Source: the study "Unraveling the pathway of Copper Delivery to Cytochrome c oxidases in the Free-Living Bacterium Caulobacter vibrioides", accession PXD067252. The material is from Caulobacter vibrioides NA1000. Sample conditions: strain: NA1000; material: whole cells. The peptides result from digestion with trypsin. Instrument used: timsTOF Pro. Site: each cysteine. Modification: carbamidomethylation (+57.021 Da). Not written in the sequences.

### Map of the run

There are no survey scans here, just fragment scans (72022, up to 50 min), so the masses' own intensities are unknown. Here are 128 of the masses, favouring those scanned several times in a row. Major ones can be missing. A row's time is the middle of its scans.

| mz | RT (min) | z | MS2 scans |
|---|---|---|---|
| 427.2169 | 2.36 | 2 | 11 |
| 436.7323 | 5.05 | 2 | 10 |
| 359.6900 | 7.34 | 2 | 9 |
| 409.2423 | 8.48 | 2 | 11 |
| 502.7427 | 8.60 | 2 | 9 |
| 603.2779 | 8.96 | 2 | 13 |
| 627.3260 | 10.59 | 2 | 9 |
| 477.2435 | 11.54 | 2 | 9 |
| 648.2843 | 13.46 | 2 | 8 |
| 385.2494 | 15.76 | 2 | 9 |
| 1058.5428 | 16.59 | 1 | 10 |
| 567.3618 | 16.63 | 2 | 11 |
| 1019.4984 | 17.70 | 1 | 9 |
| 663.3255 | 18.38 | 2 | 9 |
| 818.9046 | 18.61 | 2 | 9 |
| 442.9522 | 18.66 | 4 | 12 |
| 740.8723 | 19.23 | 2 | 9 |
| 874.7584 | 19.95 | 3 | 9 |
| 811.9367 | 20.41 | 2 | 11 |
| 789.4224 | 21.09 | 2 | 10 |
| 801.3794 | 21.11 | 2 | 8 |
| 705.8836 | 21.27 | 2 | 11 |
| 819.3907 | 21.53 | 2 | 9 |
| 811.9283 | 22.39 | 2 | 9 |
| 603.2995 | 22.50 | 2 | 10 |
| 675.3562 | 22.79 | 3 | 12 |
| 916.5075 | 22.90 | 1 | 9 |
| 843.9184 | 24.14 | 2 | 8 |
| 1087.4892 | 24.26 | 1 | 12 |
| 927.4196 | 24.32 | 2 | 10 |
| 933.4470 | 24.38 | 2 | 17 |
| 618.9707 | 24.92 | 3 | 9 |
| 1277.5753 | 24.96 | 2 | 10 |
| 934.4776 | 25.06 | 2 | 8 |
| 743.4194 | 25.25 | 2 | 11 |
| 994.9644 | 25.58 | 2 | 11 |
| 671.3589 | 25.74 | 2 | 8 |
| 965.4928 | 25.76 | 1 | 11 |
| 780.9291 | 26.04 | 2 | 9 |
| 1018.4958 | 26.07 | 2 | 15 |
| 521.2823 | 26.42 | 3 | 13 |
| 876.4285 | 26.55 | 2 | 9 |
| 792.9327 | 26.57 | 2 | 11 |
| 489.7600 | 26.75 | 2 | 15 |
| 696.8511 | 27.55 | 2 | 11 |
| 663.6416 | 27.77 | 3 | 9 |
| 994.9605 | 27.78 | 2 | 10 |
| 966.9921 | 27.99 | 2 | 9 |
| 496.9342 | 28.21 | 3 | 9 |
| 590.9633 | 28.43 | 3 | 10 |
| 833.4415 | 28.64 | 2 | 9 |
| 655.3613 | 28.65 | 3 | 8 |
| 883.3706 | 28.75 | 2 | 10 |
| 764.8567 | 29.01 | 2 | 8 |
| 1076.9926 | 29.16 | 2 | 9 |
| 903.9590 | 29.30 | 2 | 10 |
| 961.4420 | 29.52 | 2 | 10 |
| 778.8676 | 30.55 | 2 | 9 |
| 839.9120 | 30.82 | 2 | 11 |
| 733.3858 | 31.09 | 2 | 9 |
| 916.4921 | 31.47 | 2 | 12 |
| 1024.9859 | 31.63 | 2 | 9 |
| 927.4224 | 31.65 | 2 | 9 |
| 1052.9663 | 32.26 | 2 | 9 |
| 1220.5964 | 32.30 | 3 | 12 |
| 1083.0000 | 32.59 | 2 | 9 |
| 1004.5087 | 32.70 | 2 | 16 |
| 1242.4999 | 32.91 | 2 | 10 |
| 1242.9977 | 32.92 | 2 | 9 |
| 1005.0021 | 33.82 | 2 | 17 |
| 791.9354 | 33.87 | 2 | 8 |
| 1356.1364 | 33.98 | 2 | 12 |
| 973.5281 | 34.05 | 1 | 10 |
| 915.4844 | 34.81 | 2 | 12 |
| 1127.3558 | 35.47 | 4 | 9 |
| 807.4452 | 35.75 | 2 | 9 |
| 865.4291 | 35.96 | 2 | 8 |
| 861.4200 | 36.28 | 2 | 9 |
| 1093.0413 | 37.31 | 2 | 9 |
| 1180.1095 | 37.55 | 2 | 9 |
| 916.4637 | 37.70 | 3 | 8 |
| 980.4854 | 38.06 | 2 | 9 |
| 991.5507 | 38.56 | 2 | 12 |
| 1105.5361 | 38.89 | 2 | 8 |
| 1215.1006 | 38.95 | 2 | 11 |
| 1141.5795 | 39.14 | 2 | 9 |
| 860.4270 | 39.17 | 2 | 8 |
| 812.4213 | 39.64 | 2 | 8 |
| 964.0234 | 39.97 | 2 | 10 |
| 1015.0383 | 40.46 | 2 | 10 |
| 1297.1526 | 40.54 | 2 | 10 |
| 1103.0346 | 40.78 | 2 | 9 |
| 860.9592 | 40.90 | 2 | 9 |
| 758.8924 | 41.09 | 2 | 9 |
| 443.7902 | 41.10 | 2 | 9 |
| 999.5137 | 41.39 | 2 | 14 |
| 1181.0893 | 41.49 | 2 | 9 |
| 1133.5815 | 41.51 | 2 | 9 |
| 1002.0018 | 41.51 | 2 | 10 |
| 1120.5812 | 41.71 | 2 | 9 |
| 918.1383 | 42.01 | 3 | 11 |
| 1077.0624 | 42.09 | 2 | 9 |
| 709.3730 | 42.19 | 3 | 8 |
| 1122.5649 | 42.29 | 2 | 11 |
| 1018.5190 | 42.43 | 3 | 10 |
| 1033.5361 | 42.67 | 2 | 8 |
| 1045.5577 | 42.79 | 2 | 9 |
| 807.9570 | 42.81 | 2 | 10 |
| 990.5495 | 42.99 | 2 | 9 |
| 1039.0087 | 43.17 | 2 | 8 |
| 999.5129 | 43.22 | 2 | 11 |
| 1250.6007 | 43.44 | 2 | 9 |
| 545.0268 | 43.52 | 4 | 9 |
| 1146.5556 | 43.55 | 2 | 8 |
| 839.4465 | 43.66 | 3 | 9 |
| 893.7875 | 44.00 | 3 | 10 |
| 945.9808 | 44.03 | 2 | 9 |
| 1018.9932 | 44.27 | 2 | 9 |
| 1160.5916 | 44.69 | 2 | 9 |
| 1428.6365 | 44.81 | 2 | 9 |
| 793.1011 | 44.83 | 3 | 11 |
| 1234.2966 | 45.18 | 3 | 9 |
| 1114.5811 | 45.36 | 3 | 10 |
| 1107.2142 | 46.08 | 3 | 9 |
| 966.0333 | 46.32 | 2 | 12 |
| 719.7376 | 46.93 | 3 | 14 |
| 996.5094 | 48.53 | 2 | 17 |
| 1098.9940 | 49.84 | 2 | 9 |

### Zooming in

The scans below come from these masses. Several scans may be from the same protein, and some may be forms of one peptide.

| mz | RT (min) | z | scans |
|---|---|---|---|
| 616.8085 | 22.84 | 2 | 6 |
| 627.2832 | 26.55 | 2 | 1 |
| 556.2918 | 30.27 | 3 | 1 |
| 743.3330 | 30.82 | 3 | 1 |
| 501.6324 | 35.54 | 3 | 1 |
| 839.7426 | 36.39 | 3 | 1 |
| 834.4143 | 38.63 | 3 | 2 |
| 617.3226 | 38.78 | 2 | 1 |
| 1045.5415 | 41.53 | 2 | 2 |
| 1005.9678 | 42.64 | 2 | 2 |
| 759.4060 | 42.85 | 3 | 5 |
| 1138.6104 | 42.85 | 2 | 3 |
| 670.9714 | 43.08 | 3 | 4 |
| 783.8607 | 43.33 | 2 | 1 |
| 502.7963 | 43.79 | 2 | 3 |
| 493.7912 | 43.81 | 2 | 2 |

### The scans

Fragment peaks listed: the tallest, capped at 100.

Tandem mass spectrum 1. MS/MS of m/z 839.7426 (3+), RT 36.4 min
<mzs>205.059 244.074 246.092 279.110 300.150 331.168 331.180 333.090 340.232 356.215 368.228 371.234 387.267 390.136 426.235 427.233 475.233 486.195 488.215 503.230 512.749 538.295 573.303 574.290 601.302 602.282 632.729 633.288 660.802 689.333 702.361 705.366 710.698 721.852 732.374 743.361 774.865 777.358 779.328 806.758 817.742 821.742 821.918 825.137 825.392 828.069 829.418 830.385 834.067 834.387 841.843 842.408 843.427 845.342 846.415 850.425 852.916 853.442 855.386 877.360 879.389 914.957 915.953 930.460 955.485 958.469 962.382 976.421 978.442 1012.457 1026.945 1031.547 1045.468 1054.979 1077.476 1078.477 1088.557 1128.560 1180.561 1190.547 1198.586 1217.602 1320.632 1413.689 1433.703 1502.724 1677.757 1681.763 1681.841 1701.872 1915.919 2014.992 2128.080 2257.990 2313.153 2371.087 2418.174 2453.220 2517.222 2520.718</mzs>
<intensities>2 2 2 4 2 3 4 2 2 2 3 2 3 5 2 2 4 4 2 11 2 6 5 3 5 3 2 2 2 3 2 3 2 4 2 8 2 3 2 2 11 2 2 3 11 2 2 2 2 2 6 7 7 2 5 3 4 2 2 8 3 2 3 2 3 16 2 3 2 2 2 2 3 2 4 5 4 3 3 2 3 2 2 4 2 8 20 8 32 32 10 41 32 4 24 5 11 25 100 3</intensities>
Likeliest peptide: GM(ox)GQIVSWSIRDESLHCDGIIK 0.99
From: Ribonucleoside-diphosphate reductase subunit beta (CCNA_00261, A0A0H3C4U9)
Interpreted peaks:
205.059: b2
244.074: b3-18
390.136: b4
475.233: a5
486.195: b5-17
503.230: b5
538.295: b6-64
602.282: b6
689.333: b7
705.366: y6
721.852: y12^2
821.918: y14^2
825.392: y7-17
829.418: b15-18^2
834.067: precursor-17^3
842.408: y7
914.957: y15^2
955.485: y8
958.469: y16^2
978.442: b17-17^2
1128.560: y19^2
1915.919: y16
2014.992: y17
2128.080: y18
2257.990: b20
2313.153: y20
2371.087: b21
2517.222: precursor

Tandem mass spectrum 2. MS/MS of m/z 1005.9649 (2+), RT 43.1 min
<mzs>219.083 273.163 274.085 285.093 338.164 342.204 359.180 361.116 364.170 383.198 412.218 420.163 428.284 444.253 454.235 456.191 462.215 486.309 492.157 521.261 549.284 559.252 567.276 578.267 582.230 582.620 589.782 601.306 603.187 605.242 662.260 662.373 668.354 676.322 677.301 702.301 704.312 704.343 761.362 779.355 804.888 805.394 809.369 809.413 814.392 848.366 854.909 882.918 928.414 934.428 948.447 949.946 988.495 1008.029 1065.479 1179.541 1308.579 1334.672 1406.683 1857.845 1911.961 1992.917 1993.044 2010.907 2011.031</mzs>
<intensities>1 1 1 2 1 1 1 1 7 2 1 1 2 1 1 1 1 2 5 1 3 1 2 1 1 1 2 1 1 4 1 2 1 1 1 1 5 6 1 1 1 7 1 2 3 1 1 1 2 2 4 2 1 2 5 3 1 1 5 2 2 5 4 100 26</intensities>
Likeliest peptide: DMGGMLVELMETPKDAHH 0.90
From: Methylmalonyl CoA epimerase (CCNA_02011, A0A0H3C7Z1)
Interpreted peaks:
219.083: a2
342.204: internal-LVE
361.116: b4
364.170: y3
412.218: internal-PKDA
492.157: b5
589.782: y10^2
605.242: b6
704.312: b7
704.343: y6
805.394: y7
882.918: y16^2
928.414: b17^2
934.428: y8
948.447: y17^2
1065.479: y9
1406.683: y12
2010.907: precursor

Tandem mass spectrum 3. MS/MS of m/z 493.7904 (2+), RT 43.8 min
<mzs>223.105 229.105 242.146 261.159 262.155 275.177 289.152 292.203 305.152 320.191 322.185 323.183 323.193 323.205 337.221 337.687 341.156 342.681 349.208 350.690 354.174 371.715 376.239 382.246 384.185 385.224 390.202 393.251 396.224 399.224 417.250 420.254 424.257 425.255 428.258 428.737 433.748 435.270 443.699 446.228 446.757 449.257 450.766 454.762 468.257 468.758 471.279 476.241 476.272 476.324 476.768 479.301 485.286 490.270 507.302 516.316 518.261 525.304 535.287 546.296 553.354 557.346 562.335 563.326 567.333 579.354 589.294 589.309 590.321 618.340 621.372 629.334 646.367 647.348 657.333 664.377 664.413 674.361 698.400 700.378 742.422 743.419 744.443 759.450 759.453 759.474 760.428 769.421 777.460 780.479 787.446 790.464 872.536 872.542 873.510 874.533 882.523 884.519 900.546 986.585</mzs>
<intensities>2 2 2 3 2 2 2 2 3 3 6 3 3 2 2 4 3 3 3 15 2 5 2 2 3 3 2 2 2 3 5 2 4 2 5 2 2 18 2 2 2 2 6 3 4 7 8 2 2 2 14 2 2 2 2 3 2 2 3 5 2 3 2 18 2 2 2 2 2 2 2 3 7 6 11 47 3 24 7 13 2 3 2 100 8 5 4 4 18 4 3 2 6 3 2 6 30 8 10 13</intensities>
Likeliest peptide: no reliable match

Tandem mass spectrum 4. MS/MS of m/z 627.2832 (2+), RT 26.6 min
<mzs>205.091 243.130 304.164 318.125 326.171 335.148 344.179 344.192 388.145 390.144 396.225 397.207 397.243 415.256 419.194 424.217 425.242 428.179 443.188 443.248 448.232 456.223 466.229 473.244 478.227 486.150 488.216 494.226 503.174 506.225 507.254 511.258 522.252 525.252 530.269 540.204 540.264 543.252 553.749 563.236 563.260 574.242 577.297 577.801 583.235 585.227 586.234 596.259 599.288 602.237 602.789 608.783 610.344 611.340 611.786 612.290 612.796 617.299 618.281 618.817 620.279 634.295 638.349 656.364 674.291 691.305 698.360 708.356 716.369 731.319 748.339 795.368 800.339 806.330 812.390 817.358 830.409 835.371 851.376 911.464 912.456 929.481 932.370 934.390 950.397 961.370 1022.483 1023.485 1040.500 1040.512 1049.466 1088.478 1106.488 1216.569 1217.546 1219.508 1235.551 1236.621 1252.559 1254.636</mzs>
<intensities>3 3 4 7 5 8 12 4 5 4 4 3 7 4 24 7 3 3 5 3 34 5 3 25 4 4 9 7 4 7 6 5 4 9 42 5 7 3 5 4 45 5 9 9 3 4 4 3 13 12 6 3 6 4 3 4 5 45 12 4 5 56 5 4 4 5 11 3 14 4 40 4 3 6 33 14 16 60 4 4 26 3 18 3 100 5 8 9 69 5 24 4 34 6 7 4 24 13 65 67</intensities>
Likeliest peptide: FGVDSNADICR 0.99
From: Ribonucleoside-diphosphate reductase subunit beta (CCNA_00261, A0A0H3C4U9)
Interpreted peaks:
304.164: b3
318.125: y2-17
335.148: y2
388.145: internal-DSNA
419.194: b4
448.232: y3
478.227: a5
488.216: b5-18
506.225: b5
553.749: y10^2
563.260: y4
618.281: precursor-18^2
634.295: y5
691.305: b7
731.319: y6-17
748.339: y6
806.330: b8
817.358: y7-18
835.371: y7
950.397: y8
1049.466: y9
1088.478: y10-18
1106.488: y10

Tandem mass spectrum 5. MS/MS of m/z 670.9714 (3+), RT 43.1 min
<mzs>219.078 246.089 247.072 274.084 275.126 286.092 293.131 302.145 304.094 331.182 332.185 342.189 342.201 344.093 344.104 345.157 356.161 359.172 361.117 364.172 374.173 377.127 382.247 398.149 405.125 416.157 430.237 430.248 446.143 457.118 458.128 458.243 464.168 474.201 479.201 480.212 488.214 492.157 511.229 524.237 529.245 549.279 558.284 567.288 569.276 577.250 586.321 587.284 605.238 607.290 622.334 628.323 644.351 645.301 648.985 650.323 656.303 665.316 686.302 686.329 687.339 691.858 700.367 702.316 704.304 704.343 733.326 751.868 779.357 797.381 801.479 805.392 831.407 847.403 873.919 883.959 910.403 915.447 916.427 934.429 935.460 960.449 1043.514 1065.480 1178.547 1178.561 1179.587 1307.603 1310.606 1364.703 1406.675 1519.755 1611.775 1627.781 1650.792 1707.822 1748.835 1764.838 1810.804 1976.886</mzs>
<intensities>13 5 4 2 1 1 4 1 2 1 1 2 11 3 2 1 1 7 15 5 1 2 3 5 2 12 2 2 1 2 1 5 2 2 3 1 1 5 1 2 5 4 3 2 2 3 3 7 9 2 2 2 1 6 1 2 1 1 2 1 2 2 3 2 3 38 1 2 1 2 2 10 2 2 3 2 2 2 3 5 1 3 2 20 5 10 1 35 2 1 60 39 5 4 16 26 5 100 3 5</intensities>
The same neutral mass as scan 2, in a different charge state and at about the same time. Recurring here: that scan's b6, b7, y3, y6, y7, y8, y9 and y12.
Likeliest peptide: DMGGMLVELMETPKDAHH 0.99
From: Methylmalonyl CoA epimerase (CCNA_02011, A0A0H3C7Z1)
Interpreted peaks:
219.078: a2
246.089: internal-MGG
247.072: b2
275.126: y2-18
293.131: y2
304.094: b3
342.201: internal-LVE
356.161: internal-ELM-18
359.172: internal-GGML
361.117: b4
364.172: y3
374.173: internal-ELM
377.127: internal-MGGM
479.201: y4
492.157: b5
524.237: y9-18^2
549.279: internal-PKDAH
605.238: b6
607.290: y5
645.301: y11-18^2
686.302: b7-18
686.329: y6-18
704.304: b7
704.343: y6
751.868: y13-17^2
805.392: y7
873.919: y16-18^2
916.427: y8-18
934.429: y8
1065.480: y9
1178.561: y10
1307.603: y11
1406.675: y12
1519.755: y13
1650.792: y14
1707.822: y15
1764.838: y16

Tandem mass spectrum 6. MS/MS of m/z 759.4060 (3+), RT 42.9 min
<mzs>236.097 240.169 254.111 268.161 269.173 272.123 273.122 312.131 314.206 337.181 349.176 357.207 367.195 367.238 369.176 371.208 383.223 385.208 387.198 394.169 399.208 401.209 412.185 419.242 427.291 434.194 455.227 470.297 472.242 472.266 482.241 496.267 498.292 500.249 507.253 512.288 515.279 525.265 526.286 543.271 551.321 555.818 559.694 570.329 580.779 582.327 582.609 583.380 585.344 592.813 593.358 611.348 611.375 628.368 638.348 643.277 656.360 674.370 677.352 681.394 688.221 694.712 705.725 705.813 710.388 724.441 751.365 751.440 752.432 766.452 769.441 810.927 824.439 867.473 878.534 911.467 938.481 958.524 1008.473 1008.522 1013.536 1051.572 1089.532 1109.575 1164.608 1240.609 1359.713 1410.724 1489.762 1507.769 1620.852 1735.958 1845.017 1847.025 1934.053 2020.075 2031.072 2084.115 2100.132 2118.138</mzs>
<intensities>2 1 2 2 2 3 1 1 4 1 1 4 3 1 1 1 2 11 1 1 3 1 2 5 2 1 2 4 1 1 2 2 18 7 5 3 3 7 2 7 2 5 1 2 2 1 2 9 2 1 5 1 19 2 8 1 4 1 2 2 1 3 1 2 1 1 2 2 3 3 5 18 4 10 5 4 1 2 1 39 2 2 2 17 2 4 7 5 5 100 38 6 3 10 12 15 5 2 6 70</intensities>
Likeliest peptide: SAPSSLILPGLMTPSGGYKPFR 0.99
From: Ribonucleoside-diphosphate reductase subunit beta (CCNA_00261, A0A0H3C4U9)
Interpreted peaks:
254.111: internal-PSS-18
272.123: internal-PSS
314.206: internal-SLI
385.208: internal-PSSL
399.208: internal-PGLM
412.185: b5-18
419.242: y3
427.291: internal-SLIL
498.292: internal-PSSLI
500.249: internal-PGLMT
515.279: a6
525.265: b6-18
543.271: b6
611.375: internal-PSSLIL
628.368: a7
638.348: b7-18
656.360: b7
674.370: y19^3
677.352: y12^2
710.388: y5
751.440: b8-18
769.441: b8
810.927: y15^2
824.439: y7
867.473: y16^2
911.467: y8
958.524: y18-18^2
1008.522: y9
1109.575: y10
1240.609: y11
1410.724: y13
1489.762: y14-18
1507.769: y14
1620.852: y15
1847.025: y17
1934.053: y18
2084.115: b21-18
2100.132: y20-18
2118.138: y20

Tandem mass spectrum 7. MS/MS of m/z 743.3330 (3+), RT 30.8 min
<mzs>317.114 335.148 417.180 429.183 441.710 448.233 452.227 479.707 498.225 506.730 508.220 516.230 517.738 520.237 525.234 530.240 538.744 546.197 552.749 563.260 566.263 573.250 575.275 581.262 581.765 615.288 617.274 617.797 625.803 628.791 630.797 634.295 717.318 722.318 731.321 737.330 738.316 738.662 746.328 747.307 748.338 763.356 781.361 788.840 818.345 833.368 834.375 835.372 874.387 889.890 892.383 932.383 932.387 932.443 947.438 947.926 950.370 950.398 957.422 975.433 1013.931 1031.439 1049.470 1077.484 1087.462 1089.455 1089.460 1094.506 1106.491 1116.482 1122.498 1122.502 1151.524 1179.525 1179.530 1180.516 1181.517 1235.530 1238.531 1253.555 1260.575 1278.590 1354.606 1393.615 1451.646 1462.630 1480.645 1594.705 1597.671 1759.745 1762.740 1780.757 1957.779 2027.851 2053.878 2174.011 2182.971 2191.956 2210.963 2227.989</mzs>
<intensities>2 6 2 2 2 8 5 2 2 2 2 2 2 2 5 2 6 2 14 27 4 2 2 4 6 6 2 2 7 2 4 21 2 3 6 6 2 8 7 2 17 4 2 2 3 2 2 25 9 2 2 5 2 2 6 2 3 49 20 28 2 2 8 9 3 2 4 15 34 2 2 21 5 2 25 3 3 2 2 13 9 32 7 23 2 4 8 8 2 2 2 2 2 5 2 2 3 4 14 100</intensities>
Compared with scan 4, this peptide measures about 974.43 Da heavier. Shared peaks include scan 4's y3, y4, y5, y6, y7, y8, y9 and y10. Moved by the same mass: that scan's b3 to 1278.590 (b11 here), b4 to 1393.615 (b12 here), b5 to 1480.645 (b13 here), b8 to 1780.757 (b16 here).
Likeliest peptide: AKHDYMQTFGVDSNADICR 0.99
From: Ribonucleoside-diphosphate reductase subunit beta (CCNA_00261, A0A0H3C4U9)
Interpreted peaks:
335.148: y2
429.183: b7-17^2
448.233: y3
452.227: b4
479.707: b8-17^2
508.220: internal-MQTF
516.230: y9-18^2
525.234: y9^2
552.749: b9-18^2
563.260: y4
581.262: b10-18^2
615.288: b5
617.274: y5-17
630.797: b11-18^2
634.295: y5
737.330: precursor-18^3
746.328: b6
748.338: y6
788.840: b14-18^2
818.345: y7-17
833.368: b15^2
835.372: y7
874.387: b7
932.387: y8-18
947.438: a8
950.398: y8
957.422: b8-18
975.433: b8
1049.470: y9
1089.460: y10-17
1094.506: a9
1106.491: y10
1122.502: b9
1151.524: a10
1179.525: b10
1253.555: y11
1260.575: b11-18
1278.590: b11
1354.606: y12
1393.615: b12
1462.630: b13-18
1480.645: b13
1594.705: b14
1759.745: y15-17
1762.740: b16-18
1780.757: b16
2053.878: b18
2227.989: precursor

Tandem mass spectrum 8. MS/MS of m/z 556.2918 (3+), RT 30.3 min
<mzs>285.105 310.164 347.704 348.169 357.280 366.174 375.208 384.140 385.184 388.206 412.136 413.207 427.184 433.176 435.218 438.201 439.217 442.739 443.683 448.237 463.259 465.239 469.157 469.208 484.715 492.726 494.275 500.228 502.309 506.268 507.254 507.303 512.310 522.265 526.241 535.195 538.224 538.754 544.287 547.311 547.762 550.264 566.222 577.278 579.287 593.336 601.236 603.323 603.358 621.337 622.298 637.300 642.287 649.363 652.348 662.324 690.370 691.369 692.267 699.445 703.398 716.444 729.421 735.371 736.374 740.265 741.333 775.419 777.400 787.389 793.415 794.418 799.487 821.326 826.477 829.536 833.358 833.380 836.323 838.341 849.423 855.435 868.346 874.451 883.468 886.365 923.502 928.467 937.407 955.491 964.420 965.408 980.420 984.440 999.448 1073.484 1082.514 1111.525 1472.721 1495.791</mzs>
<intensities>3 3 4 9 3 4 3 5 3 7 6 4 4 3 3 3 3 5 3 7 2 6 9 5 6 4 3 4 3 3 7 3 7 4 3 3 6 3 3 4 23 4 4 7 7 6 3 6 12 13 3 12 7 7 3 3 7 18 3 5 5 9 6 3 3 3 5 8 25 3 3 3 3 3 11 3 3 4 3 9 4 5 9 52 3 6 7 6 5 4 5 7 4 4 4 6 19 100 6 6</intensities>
Likeliest peptide: LN(deam)HVGVATPSIDESVK 0.95
From: Methylmalonyl CoA epimerase (CCNA_02011, A0A0H3C7Z1)
Interpreted peaks:
348.169: b3-18
366.174: b3
388.206: b8-18^2
465.239: b4
522.265: b5
577.278: y5
593.336: a6
603.323: b12^2
621.337: b6
690.370: y6
775.419: b8-18
777.400: y7
793.415: b8
874.451: y8

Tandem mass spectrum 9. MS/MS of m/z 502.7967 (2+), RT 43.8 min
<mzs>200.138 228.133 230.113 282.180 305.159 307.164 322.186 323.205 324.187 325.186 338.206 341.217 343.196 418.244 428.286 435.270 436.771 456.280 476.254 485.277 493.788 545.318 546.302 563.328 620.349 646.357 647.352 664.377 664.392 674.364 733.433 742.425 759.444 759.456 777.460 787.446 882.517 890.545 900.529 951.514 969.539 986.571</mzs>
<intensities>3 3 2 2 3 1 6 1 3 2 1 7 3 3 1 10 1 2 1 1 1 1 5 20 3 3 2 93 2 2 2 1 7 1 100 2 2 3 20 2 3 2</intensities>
Likeliest peptide: NLLTQIFR 0.99
From: Ribonucleoside-diphosphate reductase subunit beta (CCNA_00261, A0A0H3C4U9)
Interpreted peaks:
200.138: a2
228.133: b2
230.113: internal-TQ
305.159: y2-17
322.186: y2
323.205: b3-18
324.187: b3-17
325.186: internal-LTQ-18
341.217: b3
343.196: internal-LTQ
418.244: y3-17
435.270: y3
436.771: y7-18^2
456.280: internal-LLTQ
493.788: precursor-18^2
545.318: y4-18
546.302: y4-17
563.328: y4
647.352: y5-17
664.377: y5
777.460: y6
890.545: y7

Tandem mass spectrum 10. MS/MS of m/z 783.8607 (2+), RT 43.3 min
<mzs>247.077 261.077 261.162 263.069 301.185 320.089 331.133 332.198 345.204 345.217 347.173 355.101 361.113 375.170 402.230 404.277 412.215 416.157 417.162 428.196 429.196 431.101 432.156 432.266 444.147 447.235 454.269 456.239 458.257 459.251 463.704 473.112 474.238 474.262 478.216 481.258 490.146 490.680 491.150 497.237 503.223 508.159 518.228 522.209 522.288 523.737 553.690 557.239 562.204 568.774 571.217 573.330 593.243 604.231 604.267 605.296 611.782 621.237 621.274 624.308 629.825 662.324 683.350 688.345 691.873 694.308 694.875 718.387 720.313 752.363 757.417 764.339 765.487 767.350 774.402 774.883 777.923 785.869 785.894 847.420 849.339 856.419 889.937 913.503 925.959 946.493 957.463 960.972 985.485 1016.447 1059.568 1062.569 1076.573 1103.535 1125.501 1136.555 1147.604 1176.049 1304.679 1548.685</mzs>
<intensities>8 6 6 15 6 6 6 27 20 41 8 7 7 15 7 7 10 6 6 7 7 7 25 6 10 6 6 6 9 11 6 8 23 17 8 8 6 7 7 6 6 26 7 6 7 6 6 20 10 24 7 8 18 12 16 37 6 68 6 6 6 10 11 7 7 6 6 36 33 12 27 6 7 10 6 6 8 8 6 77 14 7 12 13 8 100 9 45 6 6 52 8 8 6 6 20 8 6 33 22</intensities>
Likeliest peptide: DM(ox)GGMLVELMETPK 0.95
From: Methylmalonyl CoA epimerase (CCNA_02011, A0A0H3C7Z1)
Interpreted peaks:
263.069: b2
320.089: b3
345.217: y3
456.239: y4-18
474.262: y4
490.146: b5-18
508.159: b5
557.239: b6-64
593.243: a6
605.296: y5
621.237: b6
718.387: y6
720.313: b7
847.420: y7
849.339: b8
946.493: y8
1059.568: y9
1304.679: y12

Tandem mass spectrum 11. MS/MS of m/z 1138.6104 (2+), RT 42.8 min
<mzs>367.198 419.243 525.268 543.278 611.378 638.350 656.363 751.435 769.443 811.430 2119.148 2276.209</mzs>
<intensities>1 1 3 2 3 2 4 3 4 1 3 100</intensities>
Same neutral mass as scan 6, at another charge and at about the same time. Recurring here: scan 6's b6, b7, b8 and y3.
Likeliest peptide: SAPSSLILPGLMTPSGGYKPFR 0.60
From: Ribonucleoside-diphosphate reductase subunit beta (CCNA_00261, A0A0H3C4U9), if the peptide is right
Interpreted peaks:
419.243: y3
525.268: b6-18
543.278: b6
638.350: b7-18
656.363: b7
751.435: b8-18
769.443: b8
2276.209: precursor

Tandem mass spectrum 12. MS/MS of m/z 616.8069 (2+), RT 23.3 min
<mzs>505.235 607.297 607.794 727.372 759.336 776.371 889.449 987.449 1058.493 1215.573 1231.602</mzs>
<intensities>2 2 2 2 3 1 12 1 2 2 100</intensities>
Likeliest peptide: no confident match

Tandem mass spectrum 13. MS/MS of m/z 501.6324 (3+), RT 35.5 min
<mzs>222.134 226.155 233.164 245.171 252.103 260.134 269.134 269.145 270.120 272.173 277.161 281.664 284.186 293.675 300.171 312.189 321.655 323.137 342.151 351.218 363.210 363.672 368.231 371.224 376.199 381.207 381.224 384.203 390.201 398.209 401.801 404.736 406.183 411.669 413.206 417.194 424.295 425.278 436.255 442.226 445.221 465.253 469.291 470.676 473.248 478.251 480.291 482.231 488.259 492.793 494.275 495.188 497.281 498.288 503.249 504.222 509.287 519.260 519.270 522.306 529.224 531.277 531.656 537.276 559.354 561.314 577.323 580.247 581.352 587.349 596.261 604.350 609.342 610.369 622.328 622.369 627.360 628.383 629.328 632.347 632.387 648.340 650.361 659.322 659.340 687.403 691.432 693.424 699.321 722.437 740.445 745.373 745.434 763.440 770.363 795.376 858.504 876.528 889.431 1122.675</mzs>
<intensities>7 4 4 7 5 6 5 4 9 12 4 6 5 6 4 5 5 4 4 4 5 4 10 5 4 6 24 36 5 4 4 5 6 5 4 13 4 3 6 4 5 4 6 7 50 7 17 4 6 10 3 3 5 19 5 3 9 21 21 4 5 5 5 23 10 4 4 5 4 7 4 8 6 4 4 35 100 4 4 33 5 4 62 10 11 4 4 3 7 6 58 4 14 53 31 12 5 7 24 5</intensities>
Likeliest peptide: IGAHGTLIIFVHPK 0.90
From: Methylmalonyl CoA epimerase (CCNA_02011, A0A0H3C7Z1)
Interpreted peaks:
226.155: y2-18
260.134: b6-18^2
269.145: b6^2
363.210: y3-18
381.224: y3
384.203: internal-FVH
480.291: y4
519.270: b6-18
537.276: b6
622.369: y11-18^2
627.360: y5
632.347: b7-18
650.361: b7
740.445: y6
745.434: b8-18
763.440: b8
876.528: b9
1122.675: b11

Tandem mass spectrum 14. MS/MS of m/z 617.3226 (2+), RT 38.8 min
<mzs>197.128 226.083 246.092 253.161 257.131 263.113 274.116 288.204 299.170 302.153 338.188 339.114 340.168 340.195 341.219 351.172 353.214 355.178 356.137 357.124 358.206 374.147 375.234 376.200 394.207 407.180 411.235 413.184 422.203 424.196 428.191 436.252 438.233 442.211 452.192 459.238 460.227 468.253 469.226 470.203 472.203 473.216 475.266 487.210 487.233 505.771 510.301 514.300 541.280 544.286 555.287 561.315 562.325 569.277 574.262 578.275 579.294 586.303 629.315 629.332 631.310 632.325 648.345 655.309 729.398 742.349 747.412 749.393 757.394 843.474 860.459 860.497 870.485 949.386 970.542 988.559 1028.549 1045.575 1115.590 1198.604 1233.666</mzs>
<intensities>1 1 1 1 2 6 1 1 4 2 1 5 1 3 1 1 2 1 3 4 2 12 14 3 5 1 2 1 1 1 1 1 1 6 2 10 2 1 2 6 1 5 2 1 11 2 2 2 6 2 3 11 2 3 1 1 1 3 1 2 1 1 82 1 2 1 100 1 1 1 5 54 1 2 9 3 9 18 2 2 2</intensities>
Likeliest peptide: GMGQIVSWSIR 0.99
From: Ribonucleoside-diphosphate reductase subunit beta (CCNA_00261, A0A0H3C4U9)
Interpreted peaks:
246.092: b3
274.116: internal-SW
288.204: y2
299.170: internal-GQI
341.219: internal-QIV
356.137: b4-18
357.124: b4-17
358.206: y3-17
374.147: b4
375.234: y3
459.238: a5
469.226: b5-18
470.203: b5-17
487.233: b5
544.286: y4-17
561.315: y4
569.277: b6-17
586.303: b6
631.310: y5-17
648.345: y5
729.398: y6-18
747.412: y6
843.474: y7-17
860.497: y7
970.542: y8-18
988.559: y8
1028.549: y9-17
1045.575: y9

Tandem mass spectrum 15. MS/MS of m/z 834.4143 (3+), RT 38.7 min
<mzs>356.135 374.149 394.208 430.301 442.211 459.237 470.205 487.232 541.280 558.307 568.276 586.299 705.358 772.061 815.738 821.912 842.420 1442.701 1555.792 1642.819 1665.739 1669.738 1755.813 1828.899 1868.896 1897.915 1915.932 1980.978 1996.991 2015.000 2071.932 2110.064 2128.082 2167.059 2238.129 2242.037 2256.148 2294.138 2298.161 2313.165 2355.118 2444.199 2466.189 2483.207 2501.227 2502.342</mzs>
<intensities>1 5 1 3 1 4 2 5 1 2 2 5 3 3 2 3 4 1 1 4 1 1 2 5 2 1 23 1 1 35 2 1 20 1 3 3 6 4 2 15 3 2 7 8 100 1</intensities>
Compared with scan 1, the neutral mass is about 15.98 Da lighter. Shared peaks include scan 1's y6, y7, y14^2, y16, y17, y18 and y20. Shifted by that mass: scan 1's b4 to 374.149, b6 to 586.299, b20 to 2242.037, b21 to 2355.118.
Likeliest peptide: GMGQIVSWSIRDESLHCDGIIK 0.99
From: Ribonucleoside-diphosphate reductase subunit beta (CCNA_00261, A0A0H3C4U9)
Interpreted peaks:
356.135: b4-18
374.149: b4
430.301: y4
459.237: a5
470.205: b5-17
487.232: b5
558.307: a6
586.299: b6
705.358: y6
821.912: y14^2
842.420: y7
1442.701: y12
1555.792: y13
1642.819: y14
1828.899: y15
1897.915: y16-18
1915.932: y16
1996.991: y17-18
2015.000: y17
2071.932: b18
2110.064: y18-18
2128.082: y18
2238.129: y19-18
2242.037: b20
2256.148: y19
2313.165: y20
2355.118: b21
2444.199: y21
2501.227: precursor

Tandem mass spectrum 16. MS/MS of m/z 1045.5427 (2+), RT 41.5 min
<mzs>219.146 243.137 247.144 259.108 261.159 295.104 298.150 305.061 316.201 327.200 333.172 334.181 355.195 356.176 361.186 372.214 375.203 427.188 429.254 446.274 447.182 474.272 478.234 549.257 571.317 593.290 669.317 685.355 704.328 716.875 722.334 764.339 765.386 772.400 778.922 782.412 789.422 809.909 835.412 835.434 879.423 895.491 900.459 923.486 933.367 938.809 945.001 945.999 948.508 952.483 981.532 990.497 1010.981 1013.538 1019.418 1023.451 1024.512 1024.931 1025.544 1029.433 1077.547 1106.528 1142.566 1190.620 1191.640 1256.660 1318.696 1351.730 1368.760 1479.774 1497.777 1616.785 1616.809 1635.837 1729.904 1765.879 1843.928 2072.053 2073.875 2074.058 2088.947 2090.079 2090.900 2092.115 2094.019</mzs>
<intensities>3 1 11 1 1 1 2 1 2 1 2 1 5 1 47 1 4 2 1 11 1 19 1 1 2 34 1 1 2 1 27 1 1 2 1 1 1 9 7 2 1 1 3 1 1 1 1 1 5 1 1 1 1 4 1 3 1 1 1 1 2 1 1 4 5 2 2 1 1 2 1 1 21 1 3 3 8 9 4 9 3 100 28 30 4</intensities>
Likeliest peptide: FVNLPNSQIELIEPYGEK 0.99
From: Methylmalonyl CoA epimerase (CCNA_02011, A0A0H3C7Z1)
Interpreted peaks:
219.146: a2
247.144: b2
327.200: internal-VNL
333.172: y3
361.186: b3
446.274: a4
474.272: b4
478.234: y4-18
571.317: b5
593.290: y5
669.317: internal-PNSQIE
685.355: b6
704.328: y6-18
722.334: y6
772.400: b7
835.412: y7
900.459: b8
948.508: y8
1013.538: b9
1077.547: y9
1142.566: b10
1190.620: y10
1318.696: y11
1351.730: b12-17
1368.760: b12
1479.774: b13-18
1497.777: b13
1616.809: y14
1729.904: y15
1843.928: y16
2090.079: precursor

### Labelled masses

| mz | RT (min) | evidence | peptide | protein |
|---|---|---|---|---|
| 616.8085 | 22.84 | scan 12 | unknown | - |
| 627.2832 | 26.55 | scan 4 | FGVDSNADICR | Ribonucleoside-diphosphate reductase subunit beta (A0A0H3C4U9) |
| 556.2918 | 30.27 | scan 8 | LN(deam)HVGVATPSIDESVK | Methylmalonyl CoA epimerase (A0A0H3C7Z1) |
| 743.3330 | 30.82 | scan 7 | AKHDYMQTFGVDSNADICR | Ribonucleoside-diphosphate reductase subunit beta (A0A0H3C4U9) |
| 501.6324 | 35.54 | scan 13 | IGAHGTLIIFVHPK | Methylmalonyl CoA epimerase (A0A0H3C7Z1) |
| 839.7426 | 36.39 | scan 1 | GM(ox)GQIVSWSIRDESLHCDGIIK | Ribonucleoside-diphosphate reductase subunit beta (A0A0H3C4U9) |
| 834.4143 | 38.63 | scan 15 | GMGQIVSWSIRDESLHCDGIIK | Ribonucleoside-diphosphate reductase subunit beta (A0A0H3C4U9) |
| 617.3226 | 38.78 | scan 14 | GMGQIVSWSIR | Ribonucleoside-diphosphate reductase subunit beta (A0A0H3C4U9) |
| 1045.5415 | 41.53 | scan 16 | FVNLPNSQIELIEPYGEK | Methylmalonyl CoA epimerase (A0A0H3C7Z1) |
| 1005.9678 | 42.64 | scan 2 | DMGGMLVELMETPKDAHH | Methylmalonyl CoA epimerase (A0A0H3C7Z1) |
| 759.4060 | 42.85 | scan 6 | SAPSSLILPGLMTPSGGYKPFR | Ribonucleoside-diphosphate reductase subunit beta (A0A0H3C4U9) |
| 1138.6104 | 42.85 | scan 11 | SAPSSLILPGLMTPSGGYKPFR (uncertain) | Ribonucleoside-diphosphate reductase subunit beta (A0A0H3C4U9), if the peptide is right |
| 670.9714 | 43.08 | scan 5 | DMGGMLVELMETPKDAHH | Methylmalonyl CoA epimerase (A0A0H3C7Z1) |
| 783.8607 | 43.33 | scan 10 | DM(ox)GGMLVELMETPK | Methylmalonyl CoA epimerase (A0A0H3C7Z1) |
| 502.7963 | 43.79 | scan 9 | NLLTQIFR | Ribonucleoside-diphosphate reductase subunit beta (A0A0H3C4U9) |
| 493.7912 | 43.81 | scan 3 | unknown | - |

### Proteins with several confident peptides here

- Scans 1, 4, 6, 7, 9, 14 and 15: 6 peptides of Ribonucleoside-diphosphate reductase subunit beta (CCNA_00261, A0A0H3C4U9). These scans cover residues 2-23, 63-70, 139-157 and 189-210 of its 347 residues. Scan 11 may belong here too.
- Scans 2, 5, 8, 10, 13 and 16: 5 peptides of Methylmalonyl CoA epimerase (CCNA_02011, A0A0H3C7Z1). These scans cover residues 5-20, 46-63 and 108-139 of its 139 residues.